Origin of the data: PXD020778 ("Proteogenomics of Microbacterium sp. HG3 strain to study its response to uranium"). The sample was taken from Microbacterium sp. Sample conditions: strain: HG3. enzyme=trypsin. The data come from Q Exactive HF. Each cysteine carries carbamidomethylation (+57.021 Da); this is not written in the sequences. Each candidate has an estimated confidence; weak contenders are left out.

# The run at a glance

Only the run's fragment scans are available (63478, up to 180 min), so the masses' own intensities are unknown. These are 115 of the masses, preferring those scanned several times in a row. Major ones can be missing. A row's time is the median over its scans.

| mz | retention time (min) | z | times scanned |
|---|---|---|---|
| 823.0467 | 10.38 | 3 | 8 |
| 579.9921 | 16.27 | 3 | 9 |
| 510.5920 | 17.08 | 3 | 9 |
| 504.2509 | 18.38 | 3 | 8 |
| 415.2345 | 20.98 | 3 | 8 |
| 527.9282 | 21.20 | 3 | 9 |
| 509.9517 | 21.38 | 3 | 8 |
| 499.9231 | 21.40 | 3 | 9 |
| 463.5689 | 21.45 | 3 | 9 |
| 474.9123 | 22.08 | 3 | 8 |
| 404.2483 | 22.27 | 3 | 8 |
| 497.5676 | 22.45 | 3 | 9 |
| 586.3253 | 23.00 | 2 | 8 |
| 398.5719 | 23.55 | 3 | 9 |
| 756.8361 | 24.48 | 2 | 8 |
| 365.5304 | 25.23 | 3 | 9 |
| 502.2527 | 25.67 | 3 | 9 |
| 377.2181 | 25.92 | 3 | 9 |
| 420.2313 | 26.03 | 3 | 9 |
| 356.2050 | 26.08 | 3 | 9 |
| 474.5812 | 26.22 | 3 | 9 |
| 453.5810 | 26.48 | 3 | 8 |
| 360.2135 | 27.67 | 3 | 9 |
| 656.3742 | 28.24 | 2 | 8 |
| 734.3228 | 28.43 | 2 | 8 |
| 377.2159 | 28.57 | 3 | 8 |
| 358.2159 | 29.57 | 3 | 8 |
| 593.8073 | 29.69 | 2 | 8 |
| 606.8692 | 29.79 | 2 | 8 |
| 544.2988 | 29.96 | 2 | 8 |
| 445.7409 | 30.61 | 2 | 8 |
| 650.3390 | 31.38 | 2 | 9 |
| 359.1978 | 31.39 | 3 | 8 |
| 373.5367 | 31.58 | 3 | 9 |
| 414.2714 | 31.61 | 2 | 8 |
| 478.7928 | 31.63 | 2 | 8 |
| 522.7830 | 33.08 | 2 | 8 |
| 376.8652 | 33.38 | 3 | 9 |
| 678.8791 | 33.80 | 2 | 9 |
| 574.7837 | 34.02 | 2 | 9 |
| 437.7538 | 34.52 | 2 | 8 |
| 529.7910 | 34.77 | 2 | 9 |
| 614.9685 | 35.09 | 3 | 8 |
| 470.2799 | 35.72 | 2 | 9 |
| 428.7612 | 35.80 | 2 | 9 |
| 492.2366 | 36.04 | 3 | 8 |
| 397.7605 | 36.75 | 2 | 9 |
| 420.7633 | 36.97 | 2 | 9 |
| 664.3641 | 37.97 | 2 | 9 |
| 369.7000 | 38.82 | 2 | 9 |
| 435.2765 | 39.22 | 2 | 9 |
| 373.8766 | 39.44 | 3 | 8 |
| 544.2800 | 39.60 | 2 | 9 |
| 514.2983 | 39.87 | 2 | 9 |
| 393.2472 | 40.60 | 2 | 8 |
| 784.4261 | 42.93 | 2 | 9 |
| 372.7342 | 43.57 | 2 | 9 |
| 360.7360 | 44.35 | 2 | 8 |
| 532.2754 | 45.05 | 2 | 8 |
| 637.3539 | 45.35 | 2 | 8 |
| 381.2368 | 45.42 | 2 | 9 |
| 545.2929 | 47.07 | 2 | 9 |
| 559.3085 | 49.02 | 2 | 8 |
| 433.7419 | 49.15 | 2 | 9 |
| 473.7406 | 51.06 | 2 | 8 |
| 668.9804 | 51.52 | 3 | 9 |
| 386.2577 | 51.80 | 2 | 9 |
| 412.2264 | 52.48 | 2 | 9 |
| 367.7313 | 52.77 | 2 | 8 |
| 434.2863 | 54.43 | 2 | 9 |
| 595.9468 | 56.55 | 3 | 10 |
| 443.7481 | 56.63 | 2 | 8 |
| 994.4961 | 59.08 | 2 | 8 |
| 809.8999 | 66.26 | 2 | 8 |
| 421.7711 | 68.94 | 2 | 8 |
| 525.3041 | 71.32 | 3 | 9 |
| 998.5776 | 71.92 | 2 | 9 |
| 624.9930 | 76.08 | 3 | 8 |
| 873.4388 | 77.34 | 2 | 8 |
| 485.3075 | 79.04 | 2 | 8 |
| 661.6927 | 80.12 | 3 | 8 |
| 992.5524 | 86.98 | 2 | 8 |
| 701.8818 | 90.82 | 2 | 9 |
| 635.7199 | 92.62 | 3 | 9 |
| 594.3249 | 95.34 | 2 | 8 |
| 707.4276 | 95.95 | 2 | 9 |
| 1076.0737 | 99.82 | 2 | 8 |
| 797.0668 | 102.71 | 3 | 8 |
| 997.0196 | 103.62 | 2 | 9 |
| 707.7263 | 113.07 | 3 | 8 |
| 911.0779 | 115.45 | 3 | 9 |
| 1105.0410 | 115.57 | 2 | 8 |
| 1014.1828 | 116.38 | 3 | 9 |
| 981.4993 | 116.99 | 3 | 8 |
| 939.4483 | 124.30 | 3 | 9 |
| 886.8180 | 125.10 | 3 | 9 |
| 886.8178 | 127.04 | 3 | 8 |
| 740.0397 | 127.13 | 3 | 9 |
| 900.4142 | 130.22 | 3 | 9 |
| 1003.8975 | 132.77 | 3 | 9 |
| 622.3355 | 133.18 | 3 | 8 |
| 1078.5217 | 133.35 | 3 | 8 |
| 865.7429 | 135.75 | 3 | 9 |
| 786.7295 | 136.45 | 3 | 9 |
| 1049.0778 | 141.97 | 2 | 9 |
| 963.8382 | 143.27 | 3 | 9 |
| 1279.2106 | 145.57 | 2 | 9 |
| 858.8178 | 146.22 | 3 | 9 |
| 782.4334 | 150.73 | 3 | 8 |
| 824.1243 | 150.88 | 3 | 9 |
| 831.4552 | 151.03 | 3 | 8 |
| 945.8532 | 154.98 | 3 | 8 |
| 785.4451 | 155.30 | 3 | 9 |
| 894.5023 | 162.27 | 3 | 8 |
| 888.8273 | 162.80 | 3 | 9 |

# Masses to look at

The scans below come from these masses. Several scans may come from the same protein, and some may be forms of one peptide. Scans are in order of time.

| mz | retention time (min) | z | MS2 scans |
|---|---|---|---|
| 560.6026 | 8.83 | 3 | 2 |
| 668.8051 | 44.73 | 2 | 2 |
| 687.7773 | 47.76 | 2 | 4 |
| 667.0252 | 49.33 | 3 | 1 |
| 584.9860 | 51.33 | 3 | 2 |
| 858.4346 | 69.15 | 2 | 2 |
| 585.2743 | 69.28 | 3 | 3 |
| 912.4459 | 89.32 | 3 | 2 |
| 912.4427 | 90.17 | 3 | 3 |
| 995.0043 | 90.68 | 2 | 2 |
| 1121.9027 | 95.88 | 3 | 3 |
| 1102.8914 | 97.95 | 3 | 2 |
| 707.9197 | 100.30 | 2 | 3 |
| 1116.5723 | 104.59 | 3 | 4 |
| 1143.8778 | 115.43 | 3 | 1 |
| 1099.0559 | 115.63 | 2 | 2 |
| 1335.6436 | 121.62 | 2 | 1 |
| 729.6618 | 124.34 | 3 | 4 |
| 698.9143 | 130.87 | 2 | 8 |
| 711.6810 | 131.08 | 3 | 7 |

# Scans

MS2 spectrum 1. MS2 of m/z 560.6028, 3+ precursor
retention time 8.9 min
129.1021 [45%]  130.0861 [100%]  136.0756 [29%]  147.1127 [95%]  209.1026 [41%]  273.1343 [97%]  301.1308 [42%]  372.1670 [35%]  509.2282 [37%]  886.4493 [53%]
Leading candidate: HYAHVDAPGHADYVK, 90%
Protein: Elongation factor Tu (tuf, A0ACD4B3X4, Microbacterium maritypicum)
Annotated peaks: 147.1127 -> y1, 886.4493 -> y8, 301.1308 -> b2, 372.1670 -> b3, 509.2282 -> b4, 129.1021 -> y1-H2O, 130.0861 -> y1-NH3, 273.1343 -> a2, 209.1026 -> AH internal, 136.0756 -> Imm-Y

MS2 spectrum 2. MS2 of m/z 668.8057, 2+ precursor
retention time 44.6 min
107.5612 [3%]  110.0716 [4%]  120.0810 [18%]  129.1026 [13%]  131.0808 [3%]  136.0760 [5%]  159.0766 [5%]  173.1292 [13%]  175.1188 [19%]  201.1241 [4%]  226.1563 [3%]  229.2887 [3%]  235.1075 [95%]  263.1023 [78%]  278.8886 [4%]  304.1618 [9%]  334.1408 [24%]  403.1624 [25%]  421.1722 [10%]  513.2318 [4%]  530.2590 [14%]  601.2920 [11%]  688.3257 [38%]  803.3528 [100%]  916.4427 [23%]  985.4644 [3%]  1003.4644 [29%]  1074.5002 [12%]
Leading candidate: DFASIDSAPEER, 99%
Protein: Elongation factor Tu (tuf, A0ACD4B3X4, Microbacterium maritypicum)
Annotated peaks: 175.1188 -> y1, 304.1618 -> y2, 530.2590 -> y4, 601.2920 -> y5, 688.3257 -> y6, 803.3528 -> y7, 916.4427 -> y8, 1003.4644 -> y9, 1074.5002 -> y10, 263.1023 -> b2, 334.1408 -> b3, 421.1722 -> b4, 513.2318 -> y4-NH3, 985.4644 -> y9-H2O, 403.1624 -> b4-H2O, 235.1075 -> a2, 131.0808 -> AS-CO internal, 159.0766 -> AS internal, 173.1292 -> SI-CO internal, 201.1241 -> SI internal, 120.0810 -> Imm-F

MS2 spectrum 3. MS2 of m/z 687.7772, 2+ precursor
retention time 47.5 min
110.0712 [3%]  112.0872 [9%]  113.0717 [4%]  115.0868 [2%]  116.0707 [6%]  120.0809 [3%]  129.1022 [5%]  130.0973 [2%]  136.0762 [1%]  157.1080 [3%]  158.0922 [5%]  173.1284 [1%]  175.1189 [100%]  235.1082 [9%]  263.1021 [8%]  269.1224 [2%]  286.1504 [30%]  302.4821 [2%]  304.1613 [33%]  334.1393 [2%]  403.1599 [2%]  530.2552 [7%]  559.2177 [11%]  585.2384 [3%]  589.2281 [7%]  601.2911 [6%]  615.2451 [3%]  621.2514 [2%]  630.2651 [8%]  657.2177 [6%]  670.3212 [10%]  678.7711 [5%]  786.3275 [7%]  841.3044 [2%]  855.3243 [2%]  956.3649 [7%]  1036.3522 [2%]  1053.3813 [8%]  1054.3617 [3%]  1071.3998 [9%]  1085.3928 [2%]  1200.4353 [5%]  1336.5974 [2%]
Relative to scan 2, the neutral mass is about 37.94 Da heavier. Shared peaks include that scan's b2, b3, y1, y2, y4 and y5. Shifted by that mass: that scan's y7 to 841.3044.
Leading candidate: DFASIDSAPEER, carrying a calcium ion in place of two protons (+37.947 Da) at an undetermined site, 90%
Protein: Elongation factor Tu (tuf, A0ACD4B3X4, Microbacterium maritypicum)
Annotated peaks: 175.1189 -> y1, 304.1613 -> y2, 530.2552 -> y4, 601.2911 -> y5, 841.3044 -> y7, 630.2651 -> y11++, 263.1021 -> b2, 334.1393 -> b3, 1071.3998 -> b10, 1200.4353 -> b11, 157.1080 -> y1-H2O, 158.0922 -> y1-NH3, 286.1504 -> y2-H2O, 670.3212 -> y6-H2O, 403.1599 -> b4-H2O, 1053.3813 -> b10-H2O, 235.1082 -> a2, 678.7711 -> prec-H2O++, 112.0872 -> Imm-R-NH3, 120.0809 -> Imm-F

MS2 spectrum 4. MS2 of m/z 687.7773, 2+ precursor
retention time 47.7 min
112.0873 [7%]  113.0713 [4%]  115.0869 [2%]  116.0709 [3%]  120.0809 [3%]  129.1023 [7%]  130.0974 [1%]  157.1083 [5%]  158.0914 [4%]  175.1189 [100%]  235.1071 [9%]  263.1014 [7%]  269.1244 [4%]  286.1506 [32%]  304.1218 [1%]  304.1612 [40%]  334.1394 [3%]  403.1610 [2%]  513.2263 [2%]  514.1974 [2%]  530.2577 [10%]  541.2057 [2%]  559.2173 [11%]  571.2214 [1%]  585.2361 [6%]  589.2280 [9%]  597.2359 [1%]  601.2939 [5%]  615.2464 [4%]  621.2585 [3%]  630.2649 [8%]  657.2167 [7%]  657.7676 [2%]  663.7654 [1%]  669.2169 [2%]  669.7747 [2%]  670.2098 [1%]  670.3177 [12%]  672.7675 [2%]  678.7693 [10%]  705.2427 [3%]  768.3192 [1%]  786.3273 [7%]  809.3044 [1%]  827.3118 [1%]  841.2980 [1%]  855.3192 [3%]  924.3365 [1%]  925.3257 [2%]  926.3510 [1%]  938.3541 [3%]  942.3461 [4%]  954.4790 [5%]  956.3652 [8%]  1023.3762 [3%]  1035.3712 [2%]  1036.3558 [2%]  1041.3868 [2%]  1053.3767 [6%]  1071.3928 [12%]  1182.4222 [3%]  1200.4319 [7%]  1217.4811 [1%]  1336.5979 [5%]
The same precursor as scan 3 and at about the same time. Shared peaks include scan 3's b10, b11, y1, y2, y4, y5, y7 and y11++.
Leading candidate: DFASIDSAPEER with a calcium ion in place of two protons (+37.947 Da) (unlocalised), 90%
Protein: Elongation factor Tu (tuf, A0ACD4B3X4, Microbacterium maritypicum)
Annotated peaks: 175.1189 -> y1, 304.1612 -> y2, 530.2577 -> y4, 601.2939 -> y5, 841.2980 -> y7, 630.2649 -> y11++, 263.1014 -> b2, 334.1394 -> b3, 942.3461 -> b9, 1071.3928 -> b10, 1200.4319 -> b11, 157.1083 -> y1-H2O, 158.0914 -> y1-NH3, 286.1506 -> y2-H2O, 513.2263 -> y4-NH3, 670.3177 -> y6-H2O, 621.2585 -> y11-H2O++, 403.1610 -> b4-H2O, 669.2169 -> b6-H2O, 924.3365 -> b9-H2O, 1053.3767 -> b10-H2O, 1182.4222 -> b11-H2O, 235.1071 -> a2, 678.7693 -> prec-H2O++, 112.0873 -> Imm-R-NH3, 120.0809 -> Imm-F

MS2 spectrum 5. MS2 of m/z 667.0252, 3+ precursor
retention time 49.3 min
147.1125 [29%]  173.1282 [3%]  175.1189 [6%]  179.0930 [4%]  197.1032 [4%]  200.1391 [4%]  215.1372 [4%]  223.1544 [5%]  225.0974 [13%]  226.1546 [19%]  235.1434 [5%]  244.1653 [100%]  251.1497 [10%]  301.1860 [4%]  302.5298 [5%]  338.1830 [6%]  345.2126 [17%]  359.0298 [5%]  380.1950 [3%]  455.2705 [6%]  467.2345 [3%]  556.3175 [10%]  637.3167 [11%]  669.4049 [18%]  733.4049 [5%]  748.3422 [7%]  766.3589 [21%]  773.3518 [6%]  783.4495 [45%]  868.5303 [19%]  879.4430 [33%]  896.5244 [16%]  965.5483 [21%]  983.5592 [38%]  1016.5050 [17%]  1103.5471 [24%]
Leading candidate: QRGITINISHIEYETPK, 90% or RQGITINISHIEYETPK, 5%
Protein: Elongation factor Tu (tuf, A0ACD4B3X4, Microbacterium maritypicum)
Annotated peaks, assuming the first: 147.1125 -> y1, 244.1653 -> y2, 345.2126 -> y3, 637.3167 -> y5, 766.3589 -> y6, 879.4430 -> y7, 1016.5050 -> y8, 455.2705 -> b4, 556.3175 -> b5, 669.4049 -> b6, 783.4495 -> b7, 896.5244 -> b8, 983.5592 -> b9, 226.1546 -> y2-H2O, 748.3422 -> y6-H2O, 965.5483 -> b9-H2O, 868.5303 -> a8, 197.1032 -> SH-CO internal, 215.1372 -> IT internal, 223.1544 -> HI-CO internal, 225.0974 -> SH internal, 251.1497 -> HI internal, 338.1830 -> ISH internal, 380.1950 -> HIE internal

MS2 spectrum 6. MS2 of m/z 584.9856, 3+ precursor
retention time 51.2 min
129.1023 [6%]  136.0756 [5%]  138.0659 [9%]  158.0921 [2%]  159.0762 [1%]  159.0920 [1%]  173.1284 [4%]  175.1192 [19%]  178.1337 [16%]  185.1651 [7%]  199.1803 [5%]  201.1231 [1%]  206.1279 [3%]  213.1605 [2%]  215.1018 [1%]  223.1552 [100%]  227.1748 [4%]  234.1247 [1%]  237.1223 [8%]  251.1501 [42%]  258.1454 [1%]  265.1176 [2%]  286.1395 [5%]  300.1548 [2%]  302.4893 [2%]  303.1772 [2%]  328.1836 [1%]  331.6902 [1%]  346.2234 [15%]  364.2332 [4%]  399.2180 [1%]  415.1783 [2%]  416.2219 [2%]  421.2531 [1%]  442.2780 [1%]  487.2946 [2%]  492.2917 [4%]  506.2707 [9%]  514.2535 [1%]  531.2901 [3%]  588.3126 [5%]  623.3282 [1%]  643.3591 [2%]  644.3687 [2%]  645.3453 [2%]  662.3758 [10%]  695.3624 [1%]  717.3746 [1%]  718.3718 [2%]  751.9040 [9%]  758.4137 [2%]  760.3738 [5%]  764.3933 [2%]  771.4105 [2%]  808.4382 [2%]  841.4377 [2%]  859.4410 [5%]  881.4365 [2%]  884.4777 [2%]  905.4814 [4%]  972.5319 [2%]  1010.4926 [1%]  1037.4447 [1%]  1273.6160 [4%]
Leading candidate: HILVDGQ[Deamidated]LVDRPSFR, 98%
Protein: 30S ribosomal protein S4 (rpsD, A0ACD4BAF8, Microbacterium maritypicum)
Annotated peaks: 175.1192 -> y1, 506.2707 -> y4, 662.3758 -> y5, 331.6902 -> y5++, 588.3126 -> y10++, 695.3624 -> y12++, 751.9040 -> y13++, 808.4382 -> y14++, 251.1501 -> b2, 364.2332 -> b3, 764.3933 -> b7, 158.0921 -> y1-NH3, 644.3687 -> y5-H2O, 645.3453 -> y5-NH3, 760.3738 -> y6-NH3, 859.4410 -> y7-NH3, 972.5319 -> y8-NH3, 1273.6160 -> y11-NH3, 346.2234 -> b3-H2O, 223.1552 -> a2, 185.1651 -> LV-CO internal, 199.1803 -> IL-CO internal, 213.1605 -> LV internal, 215.1018 -> VD internal, 227.1748 -> IL internal, 300.1548 -> GQ[Deamidated]L internal

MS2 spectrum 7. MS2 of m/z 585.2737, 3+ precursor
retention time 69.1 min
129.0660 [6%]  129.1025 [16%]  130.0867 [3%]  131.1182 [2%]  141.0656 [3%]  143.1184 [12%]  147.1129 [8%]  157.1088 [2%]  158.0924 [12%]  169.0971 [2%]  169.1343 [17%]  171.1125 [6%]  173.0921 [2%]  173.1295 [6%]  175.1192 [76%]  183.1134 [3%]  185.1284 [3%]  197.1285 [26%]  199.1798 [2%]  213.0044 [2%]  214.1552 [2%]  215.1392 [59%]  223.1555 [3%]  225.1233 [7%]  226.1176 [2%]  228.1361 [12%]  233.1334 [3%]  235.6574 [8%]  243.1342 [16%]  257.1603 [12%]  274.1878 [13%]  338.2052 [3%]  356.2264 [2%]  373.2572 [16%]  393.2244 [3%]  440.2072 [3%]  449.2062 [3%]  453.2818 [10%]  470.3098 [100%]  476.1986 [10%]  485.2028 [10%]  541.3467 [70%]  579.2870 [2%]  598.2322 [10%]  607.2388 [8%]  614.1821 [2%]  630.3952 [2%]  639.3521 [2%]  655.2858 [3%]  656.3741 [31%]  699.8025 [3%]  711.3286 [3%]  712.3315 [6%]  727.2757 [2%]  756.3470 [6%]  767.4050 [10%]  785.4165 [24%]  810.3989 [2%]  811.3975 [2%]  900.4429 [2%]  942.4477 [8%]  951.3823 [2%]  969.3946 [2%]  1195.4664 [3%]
Leading candidate: ELLAGQGFDEDAPVVR and a calcium ion in place of two protons (+37.947 Da), position not fixed by the fragments, 90%
Protein: Elongation factor Tu (tuf, A0ACD4B3X4, Microbacterium maritypicum)
Annotated peaks: 175.1192 -> y1, 274.1878 -> y2, 373.2572 -> y3, 470.3098 -> y4, 235.6574 -> y4++, 541.3467 -> y5, 656.3741 -> y6, 785.4165 -> y7, 699.8025 -> y13++, 756.3470 -> y14++, 243.1342 -> b2, 969.3946 -> b9, 157.1088 -> y1-H2O, 158.0924 -> y1-NH3, 257.1603 -> y2-NH3, 356.2264 -> y3-NH3, 453.2818 -> y4-NH3, 639.3521 -> y6-NH3, 767.4050 -> y7-H2O, 225.1233 -> b2-H2O, 338.2052 -> b3-H2O, 951.3823 -> b9-H2O, 1195.4664 -> b11-H2O, 215.1392 -> a2, 129.0660 -> AG internal, 169.0971 -> AP internal, 169.1343 -> PV-CO internal, 185.1284 -> LA internal, 197.1285 -> PV internal

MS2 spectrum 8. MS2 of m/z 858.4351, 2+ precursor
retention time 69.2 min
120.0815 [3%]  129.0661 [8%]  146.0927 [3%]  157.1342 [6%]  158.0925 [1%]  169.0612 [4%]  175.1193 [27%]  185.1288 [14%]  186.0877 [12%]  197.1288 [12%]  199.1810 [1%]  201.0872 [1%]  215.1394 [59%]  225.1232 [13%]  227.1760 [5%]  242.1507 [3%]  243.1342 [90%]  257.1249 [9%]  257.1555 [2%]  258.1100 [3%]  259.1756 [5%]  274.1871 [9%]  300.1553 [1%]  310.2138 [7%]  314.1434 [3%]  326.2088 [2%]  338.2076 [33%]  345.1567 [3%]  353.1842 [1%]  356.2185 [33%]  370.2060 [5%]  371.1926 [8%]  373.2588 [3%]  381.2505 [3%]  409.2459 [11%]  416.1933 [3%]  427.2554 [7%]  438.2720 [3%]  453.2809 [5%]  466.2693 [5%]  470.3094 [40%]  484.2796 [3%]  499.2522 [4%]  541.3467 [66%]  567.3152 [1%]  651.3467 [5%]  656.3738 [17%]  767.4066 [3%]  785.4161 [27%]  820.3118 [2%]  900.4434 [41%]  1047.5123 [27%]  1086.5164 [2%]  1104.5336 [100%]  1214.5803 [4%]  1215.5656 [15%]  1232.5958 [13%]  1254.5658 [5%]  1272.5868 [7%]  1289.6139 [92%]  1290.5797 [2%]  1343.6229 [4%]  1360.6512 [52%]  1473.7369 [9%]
Compared with scan 7, this peptide measures about 37.94 Da lighter. Recurring here: scan 7's b2, y1, y2, y3, y4, y5, y6 and y7.
Leading candidate: ELLAGQGFDEDAPVVR, 99%
Protein: Elongation factor Tu (tuf, A0ACD4B3X4, Microbacterium maritypicum)
Annotated peaks: 175.1193 -> y1, 274.1871 -> y2, 373.2588 -> y3, 470.3094 -> y4, 541.3467 -> y5, 656.3738 -> y6, 785.4161 -> y7, 900.4434 -> y8, 1047.5123 -> y9, 1104.5336 -> y10, 1232.5958 -> y11, 1289.6139 -> y12, 1360.6512 -> y13, 1473.7369 -> y14, 243.1342 -> b2, 356.2185 -> b3, 427.2554 -> b4, 484.2796 -> b5, 1343.6229 -> b13, 158.0925 -> y1-NH3, 453.2809 -> y4-NH3, 767.4066 -> y7-H2O, 1086.5164 -> y10-H2O, 1214.5803 -> y11-H2O, 1215.5656 -> y11-NH3, 1272.5868 -> y12-NH3, 225.1232 -> b2-H2O, 338.2076 -> b3-H2O, 409.2459 -> b4-H2O, 466.2693 -> b5-H2O, 651.3467 -> b7-H2O, 215.1394 -> a2, 129.0661 -> AG internal, 157.1342 -> LA-CO internal, 185.1288 -> LA internal, 186.0877 -> GQ internal, 197.1288 -> PV internal, 199.1810 -> LL-CO internal, 227.1760 -> LL internal, 242.1507 -> LAG internal, 257.1249 -> AGQ internal, 370.2060 -> LAGQ internal, 120.0815 -> Imm-F

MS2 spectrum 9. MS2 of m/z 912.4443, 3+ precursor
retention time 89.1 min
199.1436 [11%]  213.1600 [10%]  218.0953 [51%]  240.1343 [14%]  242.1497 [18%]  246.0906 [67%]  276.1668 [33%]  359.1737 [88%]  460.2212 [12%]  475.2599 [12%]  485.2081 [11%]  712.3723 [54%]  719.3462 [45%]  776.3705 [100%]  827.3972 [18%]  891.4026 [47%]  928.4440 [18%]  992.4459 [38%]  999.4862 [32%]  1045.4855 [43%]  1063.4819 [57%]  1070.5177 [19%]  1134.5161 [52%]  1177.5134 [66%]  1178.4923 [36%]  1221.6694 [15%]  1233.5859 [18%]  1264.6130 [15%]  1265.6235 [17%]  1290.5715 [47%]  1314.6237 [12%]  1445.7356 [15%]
Leading candidate: NMITGAAQM[Oxidation]DGAILVVAATDGPM[Oxidation]AQTR, 99%
Protein: Elongation factor Tu (tuf, A0ACD4B3X4, Microbacterium maritypicum)
Annotated peaks: 276.1668 -> y2, 475.2599 -> y4, 719.3462 -> y6, 776.3705 -> y7, 891.4026 -> y8, 992.4459 -> y9, 1063.4819 -> y10, 1134.5161 -> y11, 1233.5859 -> y12, 1445.7356 -> y14, 246.0906 -> b2, 359.1737 -> b3, 460.2212 -> b4, 1290.5715 -> b13, 712.3723 -> y7-CH4SO, 827.3972 -> y8-CH4SO, 928.4440 -> y9-CH4SO, 999.4862 -> y10-CH4SO, 1070.5177 -> y11-CH4SO, 218.0953 -> a2, 199.1436 -> VV internal, 213.1600 -> LV internal, 242.1497 -> GAI internal

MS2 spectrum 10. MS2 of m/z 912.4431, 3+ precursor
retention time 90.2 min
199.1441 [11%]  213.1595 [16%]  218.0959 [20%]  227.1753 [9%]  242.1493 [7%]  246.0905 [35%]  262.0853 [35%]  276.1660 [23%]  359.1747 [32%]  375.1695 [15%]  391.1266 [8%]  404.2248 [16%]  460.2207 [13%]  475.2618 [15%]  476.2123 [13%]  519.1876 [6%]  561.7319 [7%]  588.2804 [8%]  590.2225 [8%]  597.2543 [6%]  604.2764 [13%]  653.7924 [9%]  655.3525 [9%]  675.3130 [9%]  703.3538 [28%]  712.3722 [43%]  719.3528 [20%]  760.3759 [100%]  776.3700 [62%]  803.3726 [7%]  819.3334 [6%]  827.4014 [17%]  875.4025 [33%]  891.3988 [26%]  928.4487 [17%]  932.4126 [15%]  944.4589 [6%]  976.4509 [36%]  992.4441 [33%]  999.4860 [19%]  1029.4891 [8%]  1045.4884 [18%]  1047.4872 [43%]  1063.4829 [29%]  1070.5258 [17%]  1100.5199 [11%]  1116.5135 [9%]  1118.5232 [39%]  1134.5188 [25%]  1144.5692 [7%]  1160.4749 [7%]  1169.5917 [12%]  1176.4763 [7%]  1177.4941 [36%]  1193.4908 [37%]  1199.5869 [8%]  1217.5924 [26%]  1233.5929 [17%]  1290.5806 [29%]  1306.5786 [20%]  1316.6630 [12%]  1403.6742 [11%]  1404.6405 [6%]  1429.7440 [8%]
Leading candidate: NM[Oxidation]ITGAAQM[Oxidation]DGAILVVAATDGPMAQTR, 99%
Protein: Elongation factor Tu (tuf, A0ACD4B3X4, Microbacterium maritypicum)
Annotated peaks: 276.1660 -> y2, 404.2248 -> y3, 475.2618 -> y4, 703.3538 -> y6, 760.3759 -> y7, 875.4025 -> y8, 976.4509 -> y9, 1047.4872 -> y10, 1118.5232 -> y11, 1217.5924 -> y12, 1316.6630 -> y13, 1429.7440 -> y14, 262.0853 -> b2, 375.1695 -> b3, 476.2123 -> b4, 604.2764 -> b6, 675.3130 -> b7, 803.3726 -> b8, 1193.4908 -> b12, 1306.5786 -> b13, 1100.5199 -> y11-H2O, 1199.5869 -> y12-H2O, 199.1441 -> VV internal, 213.1595 -> LV internal, 227.1753 -> IL internal, 242.1493 -> GAI internal, 391.1266 -> QM[Oxidation]D internal

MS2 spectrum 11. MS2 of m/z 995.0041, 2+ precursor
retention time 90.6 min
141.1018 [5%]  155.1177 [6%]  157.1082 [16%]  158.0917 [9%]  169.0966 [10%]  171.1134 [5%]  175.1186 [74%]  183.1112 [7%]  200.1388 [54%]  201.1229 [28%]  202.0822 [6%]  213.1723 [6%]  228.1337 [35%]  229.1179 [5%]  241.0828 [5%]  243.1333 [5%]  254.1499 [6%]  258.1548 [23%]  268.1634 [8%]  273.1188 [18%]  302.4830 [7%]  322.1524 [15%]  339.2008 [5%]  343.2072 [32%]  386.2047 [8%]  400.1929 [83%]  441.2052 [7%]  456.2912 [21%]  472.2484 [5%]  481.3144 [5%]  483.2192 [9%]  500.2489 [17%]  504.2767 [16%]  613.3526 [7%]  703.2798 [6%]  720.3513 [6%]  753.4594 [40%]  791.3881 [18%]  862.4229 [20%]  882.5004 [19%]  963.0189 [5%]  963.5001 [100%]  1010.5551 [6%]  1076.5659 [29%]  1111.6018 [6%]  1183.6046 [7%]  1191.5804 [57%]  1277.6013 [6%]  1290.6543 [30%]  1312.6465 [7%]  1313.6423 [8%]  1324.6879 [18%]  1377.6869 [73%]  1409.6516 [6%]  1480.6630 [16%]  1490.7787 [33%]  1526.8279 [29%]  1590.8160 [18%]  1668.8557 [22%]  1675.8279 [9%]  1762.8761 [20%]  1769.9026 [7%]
Leading candidate: RQDGLTGENLVELLEM[Oxidation]R, 90%
Protein: 30S ribosomal protein S4 (rpsD, A0ACD4BAF8, Microbacterium maritypicum)
Annotated peaks: 175.1186 -> y1, 322.1524 -> y2, 400.1929 -> b3, 1183.6046 -> b11, 1312.6465 -> b12, 157.1082 -> y1-H2O, 158.0917 -> y1-NH3, 258.1548 -> y2-CH4SO, 1313.6423 -> b12 M+1
Likely co-fragmented peptide: NISGGALSVDLTAATDTLDR/2 at m/z 995.51, with 228.1337 -> b2, 500.2489 -> b6, 504.2767 -> y4, 720.3513 -> y6, 791.3881 -> y7, 862.4229 -> y8, 1191.5804 -> y11, 1290.6543 -> y12, 1377.6869 -> y13, 1762.8761 -> y18

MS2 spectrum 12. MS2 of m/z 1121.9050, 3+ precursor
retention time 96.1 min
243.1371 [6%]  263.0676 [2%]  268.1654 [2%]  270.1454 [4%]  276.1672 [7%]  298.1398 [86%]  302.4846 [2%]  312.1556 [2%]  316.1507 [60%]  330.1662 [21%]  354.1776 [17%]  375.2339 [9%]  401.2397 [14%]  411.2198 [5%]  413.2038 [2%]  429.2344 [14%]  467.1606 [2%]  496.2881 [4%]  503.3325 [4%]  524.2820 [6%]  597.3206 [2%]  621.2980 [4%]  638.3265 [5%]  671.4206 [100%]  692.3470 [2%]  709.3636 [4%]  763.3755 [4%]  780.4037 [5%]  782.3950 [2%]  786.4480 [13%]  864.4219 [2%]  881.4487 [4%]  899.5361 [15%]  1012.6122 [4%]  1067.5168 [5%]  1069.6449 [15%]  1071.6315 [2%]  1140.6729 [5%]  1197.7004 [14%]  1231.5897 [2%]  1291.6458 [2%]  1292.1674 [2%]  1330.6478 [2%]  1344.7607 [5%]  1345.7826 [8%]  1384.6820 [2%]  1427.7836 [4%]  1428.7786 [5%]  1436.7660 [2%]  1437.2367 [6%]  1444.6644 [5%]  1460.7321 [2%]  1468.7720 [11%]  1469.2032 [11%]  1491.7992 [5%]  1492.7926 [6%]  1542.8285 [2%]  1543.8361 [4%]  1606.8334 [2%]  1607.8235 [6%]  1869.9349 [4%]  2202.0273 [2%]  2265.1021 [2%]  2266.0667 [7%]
Leading candidate: VSELPAGQGLNAATGEYVDM[Oxidation]FGAGIIDPAKVTR, 99%
Annotated peaks: 276.1672 -> y2, 375.2339 -> y3, 503.3325 -> y4, 671.4206 -> y6, 786.4480 -> y7, 899.5361 -> y8, 1012.6122 -> y9, 1069.6449 -> y10, 1140.6729 -> y11, 1197.7004 -> y12, 1344.7607 -> y13, 1491.7992 -> y14, 1606.8334 -> y15, 1291.6458 -> y25++, 316.1507 -> b3, 429.2344 -> b4, 597.3206 -> b6, 782.3950 -> b8, 1542.8285 -> y15-CH4SO, 298.1398 -> b3-H2O, 411.2198 -> b4-H2O, 401.2397 -> a4, 263.0676 -> DM[Oxidation] internal, 312.1556 -> SEL-H2O internal, 330.1662 -> SEL internal, 354.1776 -> PAGQ internal, 467.1606 -> DM[Oxidation]FG internal, 524.2820 -> PAGQGL internal, 1492.7926 -> y14 M+1, 1543.8361 -> y15-CH4SO M+1

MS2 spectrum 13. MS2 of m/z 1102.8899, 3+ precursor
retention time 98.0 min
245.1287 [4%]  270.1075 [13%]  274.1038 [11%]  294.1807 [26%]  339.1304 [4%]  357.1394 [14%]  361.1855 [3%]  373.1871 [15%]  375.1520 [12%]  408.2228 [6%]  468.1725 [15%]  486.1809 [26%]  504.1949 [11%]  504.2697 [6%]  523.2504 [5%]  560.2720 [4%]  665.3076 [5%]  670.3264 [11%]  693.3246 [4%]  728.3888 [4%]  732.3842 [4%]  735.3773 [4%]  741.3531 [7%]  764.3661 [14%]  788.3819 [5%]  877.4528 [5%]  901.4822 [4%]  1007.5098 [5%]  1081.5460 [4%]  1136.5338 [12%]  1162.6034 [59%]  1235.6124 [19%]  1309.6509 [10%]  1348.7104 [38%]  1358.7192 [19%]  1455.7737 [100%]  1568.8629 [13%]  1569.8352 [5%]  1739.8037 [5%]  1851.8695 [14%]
Leading candidate: SEGTEPFQVAAAGGHAEVLPPVPGYLEVELDK, 90%
Protein: 30S ribosomal protein S4 (rpsD, A0ACD4BAF8, Microbacterium maritypicum)
Annotated peaks: 504.2697 -> y4, 732.3842 -> y6, 1162.6034 -> y10, 1358.7192 -> y12, 1455.7737 -> y13, 728.3888 -> y13++, 1568.8629 -> y14, 274.1038 -> b3, 375.1520 -> b4, 504.1949 -> b5, 1851.8695 -> b19, 357.1394 -> b4-H2O, 486.1809 -> b5-H2O, 245.1287 -> PF internal, 294.1807 -> PPV internal, 373.1871 -> PFQ internal, 560.2720 -> PGYLE internal

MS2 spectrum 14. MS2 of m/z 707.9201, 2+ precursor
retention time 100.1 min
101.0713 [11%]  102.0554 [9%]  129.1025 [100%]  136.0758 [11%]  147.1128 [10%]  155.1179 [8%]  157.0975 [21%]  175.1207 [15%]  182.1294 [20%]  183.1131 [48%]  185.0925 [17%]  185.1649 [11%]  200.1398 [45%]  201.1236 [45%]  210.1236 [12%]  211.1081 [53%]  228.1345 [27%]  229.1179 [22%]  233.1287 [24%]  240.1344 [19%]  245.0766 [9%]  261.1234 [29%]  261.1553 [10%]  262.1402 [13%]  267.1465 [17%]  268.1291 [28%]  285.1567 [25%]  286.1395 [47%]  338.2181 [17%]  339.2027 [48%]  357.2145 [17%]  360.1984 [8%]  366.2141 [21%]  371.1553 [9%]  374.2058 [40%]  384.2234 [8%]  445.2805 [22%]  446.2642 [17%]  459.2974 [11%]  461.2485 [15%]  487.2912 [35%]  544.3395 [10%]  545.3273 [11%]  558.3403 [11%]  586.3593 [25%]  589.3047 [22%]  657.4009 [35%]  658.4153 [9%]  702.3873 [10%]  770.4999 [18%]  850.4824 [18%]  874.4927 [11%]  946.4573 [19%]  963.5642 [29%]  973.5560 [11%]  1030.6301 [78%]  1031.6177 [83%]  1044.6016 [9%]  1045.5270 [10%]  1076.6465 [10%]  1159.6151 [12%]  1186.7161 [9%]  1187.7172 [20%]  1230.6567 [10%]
Leading candidate: QVGVPYLLVALN[Deamidated]K, 95%
Protein: Elongation factor Tu (tuf, A0ACD4B3X4, Microbacterium maritypicum)
Annotated peaks: 147.1128 -> y1, 262.1402 -> y2, 446.2642 -> y4, 545.3273 -> y5, 658.4153 -> y6, 1031.6177 -> y9, 1187.7172 -> y11, 228.1345 -> b2, 285.1567 -> b3, 384.2234 -> b4, 129.1025 -> y1-H2O, 357.2145 -> y3-H2O, 210.1236 -> b2-H2O, 211.1081 -> b2-NH3, 267.1465 -> b3-H2O, 268.1291 -> b3-NH3, 366.2141 -> b4-H2O, 101.0713 -> a1, 200.1398 -> a2, 374.2058 -> PYL internal, 487.2912 -> PYLL internal, 586.3593 -> PYLLV internal, 657.4009 -> PYLLVA internal, 136.0758 -> Imm-Y

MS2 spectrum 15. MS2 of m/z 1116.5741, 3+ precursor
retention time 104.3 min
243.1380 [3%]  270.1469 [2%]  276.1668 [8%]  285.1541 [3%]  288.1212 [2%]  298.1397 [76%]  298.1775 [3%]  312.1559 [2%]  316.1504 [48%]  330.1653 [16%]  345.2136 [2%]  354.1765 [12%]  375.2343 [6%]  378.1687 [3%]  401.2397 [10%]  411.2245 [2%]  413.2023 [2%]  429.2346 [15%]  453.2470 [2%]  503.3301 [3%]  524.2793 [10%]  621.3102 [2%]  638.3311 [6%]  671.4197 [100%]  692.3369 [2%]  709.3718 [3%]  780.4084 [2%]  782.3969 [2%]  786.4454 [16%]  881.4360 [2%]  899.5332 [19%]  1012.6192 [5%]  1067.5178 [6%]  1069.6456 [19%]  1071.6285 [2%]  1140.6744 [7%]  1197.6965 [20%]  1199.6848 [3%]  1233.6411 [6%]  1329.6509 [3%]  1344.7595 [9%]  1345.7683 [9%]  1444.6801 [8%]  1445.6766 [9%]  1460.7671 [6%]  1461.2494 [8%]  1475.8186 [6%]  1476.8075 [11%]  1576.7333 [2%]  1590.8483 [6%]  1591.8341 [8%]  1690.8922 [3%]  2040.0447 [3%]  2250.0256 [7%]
Relative to scan 12, the neutral mass is about 15.99 Da lighter. The peaks in common include scan 12's y6, y7, y8, y9, y10, y11, y12 and y13. Moved by the same mass: scan 12's y14 to 1475.8186, y15 to 1590.8483.
Leading candidate: VSELPAGQGLNAATGEYVDMFGAGIIDPAKVTR, 99%
Annotated peaks: 276.1668 -> y2, 375.2343 -> y3, 503.3301 -> y4, 671.4197 -> y6, 786.4454 -> y7, 899.5332 -> y8, 1012.6192 -> y9, 1069.6456 -> y10, 1140.6744 -> y11, 1197.6965 -> y12, 1344.7595 -> y13, 1475.8186 -> y14, 1590.8483 -> y15, 316.1504 -> b3, 429.2346 -> b4, 782.3969 -> b8, 298.1397 -> b3-H2O, 411.2245 -> b4-H2O, 401.2397 -> a4, 285.1541 -> GLN internal, 288.1212 -> TGE internal, 312.1559 -> SEL-H2O internal, 330.1653 -> SEL internal, 354.1765 -> PAGQ internal, 378.1687 -> YVD internal, 524.2793 -> PAGQGL internal, 1345.7683 -> y13 M+1

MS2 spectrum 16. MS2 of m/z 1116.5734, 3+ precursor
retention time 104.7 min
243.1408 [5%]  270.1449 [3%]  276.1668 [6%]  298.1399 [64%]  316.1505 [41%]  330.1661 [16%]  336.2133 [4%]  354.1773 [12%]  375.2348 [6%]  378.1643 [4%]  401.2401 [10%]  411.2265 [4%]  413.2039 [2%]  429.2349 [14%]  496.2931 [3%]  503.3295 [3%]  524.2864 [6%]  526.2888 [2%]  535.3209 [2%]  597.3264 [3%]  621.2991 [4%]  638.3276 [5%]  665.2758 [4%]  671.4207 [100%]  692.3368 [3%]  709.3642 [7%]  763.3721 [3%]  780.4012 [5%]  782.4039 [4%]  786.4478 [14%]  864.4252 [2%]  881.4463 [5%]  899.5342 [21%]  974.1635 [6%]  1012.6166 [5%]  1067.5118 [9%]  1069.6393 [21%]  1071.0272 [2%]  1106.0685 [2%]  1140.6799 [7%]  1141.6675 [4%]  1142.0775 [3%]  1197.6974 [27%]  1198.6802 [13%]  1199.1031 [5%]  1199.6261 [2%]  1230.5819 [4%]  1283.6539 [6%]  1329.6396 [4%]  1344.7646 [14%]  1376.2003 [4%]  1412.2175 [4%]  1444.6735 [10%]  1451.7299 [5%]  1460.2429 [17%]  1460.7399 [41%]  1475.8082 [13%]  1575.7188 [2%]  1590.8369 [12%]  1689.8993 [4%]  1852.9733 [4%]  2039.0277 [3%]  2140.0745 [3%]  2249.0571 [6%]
The same precursor as scan 15 and at about the same time. Shared peaks include scan 15's y8, y9, y10, y11, y12, y13, y14 and y15.
Leading candidate: VSELPAGQGLNAATGEYVDMFGAGIIDPAKVTR, 99%
Annotated peaks: 276.1668 -> y2, 375.2348 -> y3, 503.3295 -> y4, 671.4207 -> y6, 336.2133 -> y6++, 786.4478 -> y7, 899.5342 -> y8, 1012.6166 -> y9, 1069.6393 -> y10, 535.3209 -> y10++, 1140.6799 -> y11, 1197.6974 -> y12, 1344.7646 -> y13, 1475.8082 -> y14, 1590.8369 -> y15, 1689.8993 -> y16, 1852.9733 -> y17, 2039.0277 -> y19, 2140.0745 -> y20, 1106.0685 -> y21++, 1283.6539 -> y25++, 1376.2003 -> y27++, 1460.2429 -> y29++, 316.1505 -> b3, 429.2349 -> b4, 526.2888 -> b5, 597.3264 -> b6, 782.4039 -> b8, 1451.7299 -> y29-NH3++, 298.1399 -> b3-H2O, 411.2265 -> b4-H2O, 401.2401 -> a4, 330.1661 -> SEL internal, 354.1773 -> PAGQ internal, 378.1643 -> YVD internal, 524.2864 -> PAGQGL internal, 1460.7399 -> y29++ M+1

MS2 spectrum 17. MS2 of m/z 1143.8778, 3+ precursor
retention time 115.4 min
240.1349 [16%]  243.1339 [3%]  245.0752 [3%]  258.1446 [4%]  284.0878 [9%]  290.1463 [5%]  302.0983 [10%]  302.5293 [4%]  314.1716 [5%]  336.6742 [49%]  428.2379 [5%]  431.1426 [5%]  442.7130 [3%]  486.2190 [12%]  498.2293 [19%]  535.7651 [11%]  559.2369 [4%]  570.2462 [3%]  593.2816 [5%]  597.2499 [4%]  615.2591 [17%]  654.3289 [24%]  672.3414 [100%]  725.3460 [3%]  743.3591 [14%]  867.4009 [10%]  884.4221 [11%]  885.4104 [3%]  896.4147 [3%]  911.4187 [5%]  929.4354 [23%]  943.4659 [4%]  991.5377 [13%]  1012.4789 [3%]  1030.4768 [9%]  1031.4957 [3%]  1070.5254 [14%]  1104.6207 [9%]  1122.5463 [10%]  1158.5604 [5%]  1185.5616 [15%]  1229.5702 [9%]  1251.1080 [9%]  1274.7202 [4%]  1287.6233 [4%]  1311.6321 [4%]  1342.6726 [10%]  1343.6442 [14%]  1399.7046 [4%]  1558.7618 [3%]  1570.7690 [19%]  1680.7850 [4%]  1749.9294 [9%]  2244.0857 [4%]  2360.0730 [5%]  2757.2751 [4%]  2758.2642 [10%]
Leading candidate: ALEGDEKWTQAILDLM[Oxidation]QAVDDSVPDPERDR selected as M+1, 90%
Protein: Elongation factor Tu (tuf, A0ACD4B3X4, Microbacterium maritypicum)
Annotated peaks: 290.1463 -> y2, 672.3414 -> y5, 336.6742 -> y5++, 884.4221 -> y7, 442.7130 -> y7++, 1070.5254 -> y9, 535.7651 -> y9++, 1185.5616 -> y10, 593.2816 -> y10++, 1343.6442 -> y23++, 314.1716 -> b3, 486.2190 -> b5, 615.2591 -> b6, 743.3591 -> b7, 929.4354 -> b8, 1030.4768 -> b9, 1158.5604 -> b10, 1229.5702 -> b11, 1342.6726 -> b12, 1570.7690 -> b14, 2244.0857 -> b20, 1122.5463 -> b20++, 2757.2751 -> b25, 428.2379 -> y3-H2O, 654.3289 -> y5-H2O, 867.4009 -> y7-NH3, 597.2499 -> b6-H2O, 725.3460 -> b7-H2O, 911.4187 -> b8-H2O, 1012.4789 -> b9-H2O, 240.1349 -> EK-H2O internal, 243.1339 -> LE internal, 245.0752 -> DE internal, 258.1446 -> EK internal, 284.0878 -> EGD-H2O internal, 302.0983 -> EGD internal, 431.1426 -> EGDE internal, 498.2293 -> DPER internal, 2758.2642 -> b25 M+1

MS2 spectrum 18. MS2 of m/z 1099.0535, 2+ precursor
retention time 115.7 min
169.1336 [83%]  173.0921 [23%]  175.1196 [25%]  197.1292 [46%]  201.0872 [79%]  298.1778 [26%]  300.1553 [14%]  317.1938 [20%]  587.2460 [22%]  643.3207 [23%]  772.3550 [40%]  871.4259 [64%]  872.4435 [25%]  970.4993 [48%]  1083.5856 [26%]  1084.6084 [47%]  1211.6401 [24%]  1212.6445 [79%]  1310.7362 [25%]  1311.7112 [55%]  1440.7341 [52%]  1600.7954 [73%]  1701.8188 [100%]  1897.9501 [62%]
Leading candidate: AEVPVTCEVQ[Deamidated]LVVEYYAAR, 95%
Protein: 30S ribosomal protein S4 (rpsD, A0ACD4BAF8, Microbacterium maritypicum)
Annotated peaks: 175.1196 -> y1, 317.1938 -> y3, 643.3207 -> y5, 772.3550 -> y6, 871.4259 -> y7, 970.4993 -> y8, 1083.5856 -> y9, 1212.6445 -> y10, 1311.7112 -> y11, 1440.7341 -> y12, 1701.8188 -> y14, 1897.9501 -> y16, 201.0872 -> b2, 300.1553 -> b3, 173.0921 -> a2, 169.1336 -> VP-CO internal, 197.1292 -> VP internal, 298.1778 -> PVT internal, 587.2460 -> PVTCE internal

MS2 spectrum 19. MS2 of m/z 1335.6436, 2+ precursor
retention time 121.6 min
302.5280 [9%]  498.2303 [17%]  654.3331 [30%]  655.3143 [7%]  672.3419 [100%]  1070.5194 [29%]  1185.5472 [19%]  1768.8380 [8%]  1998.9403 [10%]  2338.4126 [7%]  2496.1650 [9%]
Leading candidate: WTQAILDLMQAVDDSVPDPERDR, 60%
Protein: Elongation factor Tu (tuf, A0ACD4B3X4, Microbacterium maritypicum), if the peptide is right
Annotated peaks: 672.3419 -> y5, 1070.5194 -> y9, 1185.5472 -> y10, 1998.9403 -> b18, 2496.1650 -> b22, 654.3331 -> y5-H2O, 655.3143 -> y5-NH3, 1768.8380 -> b16-H2O, 498.2303 -> DPER internal

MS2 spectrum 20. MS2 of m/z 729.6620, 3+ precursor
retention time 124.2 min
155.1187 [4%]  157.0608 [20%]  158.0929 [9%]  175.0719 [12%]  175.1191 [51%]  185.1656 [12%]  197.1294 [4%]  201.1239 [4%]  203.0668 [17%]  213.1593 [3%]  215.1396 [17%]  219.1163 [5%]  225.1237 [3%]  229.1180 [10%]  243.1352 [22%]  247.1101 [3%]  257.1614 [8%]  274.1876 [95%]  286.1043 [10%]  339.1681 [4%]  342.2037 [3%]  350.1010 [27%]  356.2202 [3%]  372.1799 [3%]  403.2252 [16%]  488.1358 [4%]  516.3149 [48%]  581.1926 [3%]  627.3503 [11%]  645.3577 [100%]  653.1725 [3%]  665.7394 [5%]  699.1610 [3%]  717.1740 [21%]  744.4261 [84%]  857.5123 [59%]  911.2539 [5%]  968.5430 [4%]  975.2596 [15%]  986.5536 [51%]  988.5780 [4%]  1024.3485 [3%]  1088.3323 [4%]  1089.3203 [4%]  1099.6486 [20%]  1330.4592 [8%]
Leading candidate: SDM[Oxidation]VDDEEILELVELEVR with a calcium ion in place of two protons (+37.947 Da) (unlocalised), 90%
Protein: Elongation factor Tu (tuf, A0ACD4B3X4, Microbacterium maritypicum)
Annotated peaks: 175.1191 -> y1, 274.1876 -> y2, 403.2252 -> y3, 516.3149 -> y4, 645.3577 -> y5, 744.4261 -> y6, 857.5123 -> y7, 986.5536 -> y8, 1099.6486 -> y9, 203.0668 -> b2, 350.1010 -> b3, 717.1740 -> b6, 975.2596 -> b8, 1088.3323 -> b9, 1330.4592 -> b11, 158.0929 -> y1-NH3, 257.1614 -> y2-NH3, 627.3503 -> y5-H2O, 968.5430 -> y8-H2O, 286.1043 -> b3-CH4SO, 653.1725 -> b6-CH4SO, 699.1610 -> b6-H2O, 911.2539 -> b8-CH4SO, 1024.3485 -> b9-CH4SO, 175.0719 -> a2, 185.1656 -> LV-CO internal, 201.1239 -> VE-CO internal, 213.1593 -> LV internal, 215.1396 -> EI-CO internal, 219.1163 -> M[Oxidation]V-CO internal, 225.1237 -> EI-H2O internal, 229.1180 -> VE internal, 243.1352 -> EI internal, 247.1101 -> M[Oxidation]V internal, 342.2037 -> ELV internal, 356.2202 -> EIL internal, 372.1799 -> EEI internal

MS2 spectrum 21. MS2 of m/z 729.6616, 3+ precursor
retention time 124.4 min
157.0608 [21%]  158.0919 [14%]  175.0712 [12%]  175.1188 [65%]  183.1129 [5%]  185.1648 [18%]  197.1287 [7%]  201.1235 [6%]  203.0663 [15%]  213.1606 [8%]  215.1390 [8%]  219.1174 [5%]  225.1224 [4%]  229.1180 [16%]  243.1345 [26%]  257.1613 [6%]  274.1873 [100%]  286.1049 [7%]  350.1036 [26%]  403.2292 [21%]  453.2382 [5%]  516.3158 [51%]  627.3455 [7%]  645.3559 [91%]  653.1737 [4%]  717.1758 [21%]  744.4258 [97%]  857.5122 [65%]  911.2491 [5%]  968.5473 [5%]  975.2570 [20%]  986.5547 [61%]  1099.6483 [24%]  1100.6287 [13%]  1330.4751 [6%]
Same precursor as scan 20 and at about the same time. Shared peaks include scan 20's y2, y3, y4, y5, y6, y7, y8 and y9.
Leading candidate: SDM[Oxidation]VDDEEILELVELEVR with a calcium ion in place of two protons (+37.947 Da) (unlocalised), 90%
Protein: Elongation factor Tu (tuf, A0ACD4B3X4, Microbacterium maritypicum)
Annotated peaks: 175.1188 -> y1, 274.1873 -> y2, 403.2292 -> y3, 516.3158 -> y4, 645.3559 -> y5, 744.4258 -> y6, 857.5122 -> y7, 986.5547 -> y8, 1099.6483 -> y9, 203.0663 -> b2, 350.1036 -> b3, 717.1758 -> b6, 975.2570 -> b8, 1330.4751 -> b11, 158.0919 -> y1-NH3, 257.1613 -> y2-NH3, 627.3455 -> y5-H2O, 968.5473 -> y8-H2O, 286.1049 -> b3-CH4SO, 653.1737 -> b6-CH4SO, 175.0712 -> a2, 185.1648 -> LV-CO internal, 201.1235 -> VE-CO internal, 213.1606 -> LV internal, 215.1390 -> EI-CO internal, 225.1224 -> EI-H2O internal, 229.1180 -> VE internal, 243.1345 -> EI internal

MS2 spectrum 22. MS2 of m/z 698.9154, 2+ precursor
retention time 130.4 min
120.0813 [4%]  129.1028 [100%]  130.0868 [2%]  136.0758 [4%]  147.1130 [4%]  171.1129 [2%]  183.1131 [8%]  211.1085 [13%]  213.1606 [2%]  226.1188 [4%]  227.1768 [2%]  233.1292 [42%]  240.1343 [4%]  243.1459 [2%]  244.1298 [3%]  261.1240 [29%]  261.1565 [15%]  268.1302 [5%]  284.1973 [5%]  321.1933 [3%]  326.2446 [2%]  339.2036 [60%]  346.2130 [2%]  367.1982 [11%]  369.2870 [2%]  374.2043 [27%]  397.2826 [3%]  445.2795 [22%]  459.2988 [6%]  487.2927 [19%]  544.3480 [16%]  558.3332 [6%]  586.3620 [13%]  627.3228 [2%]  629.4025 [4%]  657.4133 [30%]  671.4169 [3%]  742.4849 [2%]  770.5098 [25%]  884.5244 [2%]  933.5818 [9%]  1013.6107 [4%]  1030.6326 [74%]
Leading candidate: [Gln->pyro-Glu]-QVGVPYLLVALNK, 99%
Protein: Elongation factor Tu (tuf, A0ACD4B3X4, Microbacterium maritypicum)
Annotated peaks: 147.1130 -> y1, 261.1565 -> y2, 445.2795 -> y4, 544.3480 -> y5, 770.5098 -> y7, 933.5818 -> y8, 1030.6326 -> y9, 211.1085 -> b2, 268.1302 -> b3, 367.1982 -> b4, 627.3228 -> b6, 129.1028 -> y1-H2O, 130.0868 -> y1-NH3, 243.1459 -> y2-H2O, 244.1298 -> y2-NH3, 1013.6107 -> y9-NH3, 183.1131 -> a2, 240.1343 -> a3, 339.2036 -> a4, 284.1973 -> LVA internal, 326.2446 -> LLV internal, 397.2826 -> LLVA internal, 487.2927 -> PYLL internal, 586.3620 -> PYLLV internal, 136.0758 -> Imm-Y

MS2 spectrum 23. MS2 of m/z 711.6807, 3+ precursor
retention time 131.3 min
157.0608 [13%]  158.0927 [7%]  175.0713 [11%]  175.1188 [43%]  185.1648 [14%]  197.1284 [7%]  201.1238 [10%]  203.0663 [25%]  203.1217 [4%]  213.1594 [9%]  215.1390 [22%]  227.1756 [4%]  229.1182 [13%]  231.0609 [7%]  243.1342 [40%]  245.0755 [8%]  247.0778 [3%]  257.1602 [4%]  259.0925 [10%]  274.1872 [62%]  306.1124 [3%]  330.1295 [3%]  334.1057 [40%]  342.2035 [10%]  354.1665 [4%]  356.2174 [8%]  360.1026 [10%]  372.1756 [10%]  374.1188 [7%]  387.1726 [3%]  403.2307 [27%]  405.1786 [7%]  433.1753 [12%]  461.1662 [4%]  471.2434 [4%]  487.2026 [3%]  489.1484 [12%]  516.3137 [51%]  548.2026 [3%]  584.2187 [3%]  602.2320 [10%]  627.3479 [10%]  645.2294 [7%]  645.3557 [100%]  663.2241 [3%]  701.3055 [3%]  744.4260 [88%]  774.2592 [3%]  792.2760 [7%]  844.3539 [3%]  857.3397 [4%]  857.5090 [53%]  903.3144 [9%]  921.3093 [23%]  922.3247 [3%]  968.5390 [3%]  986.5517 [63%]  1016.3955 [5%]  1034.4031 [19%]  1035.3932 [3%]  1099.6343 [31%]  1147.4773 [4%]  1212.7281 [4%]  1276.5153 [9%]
Relative to scan 21, this peptide measures about 53.94 Da lighter. Recurring here: scan 21's y2, y3, y4, y5, y6, y7, y8 and y9. Moved by the same mass: scan 21's b6 to 663.2241, b8 to 921.3093, b11 to 1276.5153.
Leading candidate: SDMVDDEEILELVELEVR, 99%
Protein: Elongation factor Tu (tuf, A0ACD4B3X4, Microbacterium maritypicum)
Annotated peaks: 175.1188 -> y1, 274.1872 -> y2, 403.2307 -> y3, 516.3137 -> y4, 645.3557 -> y5, 744.4260 -> y6, 857.5090 -> y7, 986.5517 -> y8, 1099.6343 -> y9, 1212.7281 -> y10, 203.0663 -> b2, 334.1057 -> b3, 433.1753 -> b4, 548.2026 -> b5, 663.2241 -> b6, 792.2760 -> b7, 921.3093 -> b8, 1034.4031 -> b9, 1147.4773 -> b10, 1276.5153 -> b11, 158.0927 -> y1-NH3, 257.1602 -> y2-NH3, 627.3479 -> y5-H2O, 968.5390 -> y8-H2O, 774.2592 -> b7-H2O, 1016.3955 -> b9-H2O, 175.0713 -> a2, 306.1124 -> a3, 405.1786 -> a4, 185.1648 -> LV-CO internal, 201.1238 -> VE-CO internal, 213.1594 -> LV internal, 215.1390 -> EI-CO internal, 227.1756 -> IL internal, 229.1182 -> VE internal, 231.0609 -> DD internal, 243.1342 -> EI internal, 245.0755 -> DE internal, 259.0925 -> EE internal, 330.1295 -> VDD internal, 342.2035 -> ELV internal, 354.1665 -> EEI-H2O internal, 356.2174 -> EIL internal, 360.1026 -> DDE internal, 372.1756 -> EEI internal, 374.1188 -> DEE internal, 461.1662 -> DMVD internal, 471.2434 -> ELVE internal, 487.2026 -> DEEI internal, 489.1484 -> DDEE internal

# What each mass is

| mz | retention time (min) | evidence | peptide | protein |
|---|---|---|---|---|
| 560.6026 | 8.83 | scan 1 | HYAHVDAPGHADYVK | tuf |
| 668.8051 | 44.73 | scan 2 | DFASIDSAPEER | tuf |
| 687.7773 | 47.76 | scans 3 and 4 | DFASIDSAPEER plus a calcium ion in place of two protons (+37.947 Da), site not determined | tuf |
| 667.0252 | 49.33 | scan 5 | QRGITINISHIEYETPK | tuf |
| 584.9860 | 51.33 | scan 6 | HILVDGQ[Deamidated]LVDRPSFR | rpsD |
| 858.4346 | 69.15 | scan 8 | ELLAGQGFDEDAPVVR | tuf |
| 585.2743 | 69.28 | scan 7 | ELLAGQGFDEDAPVVR + a calcium ion in place of two protons (+37.947 Da) (site open) | tuf |
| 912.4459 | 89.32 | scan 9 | NMITGAAQM[Oxidation]DGAILVVAATDGPM[Oxidation]AQTR | tuf |
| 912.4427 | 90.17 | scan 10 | NM[Oxidation]ITGAAQM[Oxidation]DGAILVVAATDGPMAQTR | tuf |
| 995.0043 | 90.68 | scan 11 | RQDGLTGENLVELLEM[Oxidation]R | rpsD |
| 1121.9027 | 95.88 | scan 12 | VSELPAGQGLNAATGEYVDM[Oxidation]FGAGIIDPAKVTR | - |
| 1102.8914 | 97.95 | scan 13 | SEGTEPFQVAAAGGHAEVLPPVPGYLEVELDK | rpsD |
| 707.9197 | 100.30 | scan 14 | QVGVPYLLVALN[Deamidated]K | tuf |
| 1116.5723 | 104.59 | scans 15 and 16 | VSELPAGQGLNAATGEYVDMFGAGIIDPAKVTR | - |
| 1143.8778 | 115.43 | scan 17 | ALEGDEKWTQAILDLM[Oxidation]QAVDDSVPDPERDR selected as M+1 | tuf |
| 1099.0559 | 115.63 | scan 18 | AEVPVTCEVQ[Deamidated]LVVEYYAAR | rpsD |
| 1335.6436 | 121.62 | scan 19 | WTQAILDLMQAVDDSVPDPERDR (uncertain) | tuf, if the peptide is right |
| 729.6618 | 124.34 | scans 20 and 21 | SDM[Oxidation]VDDEEILELVELEVR and a calcium ion in place of two protons (+37.947 Da), position not fixed by the fragments | tuf |
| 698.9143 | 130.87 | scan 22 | [Gln->pyro-Glu]-QVGVPYLLVALNK | tuf |
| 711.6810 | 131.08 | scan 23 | SDMVDDEEILELVELEVR | tuf |

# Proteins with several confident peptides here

- Scans 1, 2, 3, 4, 5, 7, 8, 9, 10, 14, 17, 20, 21, 22 and 23: 8 peptides of Elongation factor Tu (tuf, A0ACD4B3X4, Microbacterium maritypicum). These scans cover residues 49-77, 79-120, 128-174 and 180-209 of its 396 residues. Scan 19 may belong here too.
- Scans 6, 11, 13 and 18: 4 peptides of 30S ribosomal protein S4 (rpsD, A0ACD4BAF8, Microbacterium maritypicum). These scans cover residues 80-96, 121-135, 148-179 and 191-209 of its 209 residues.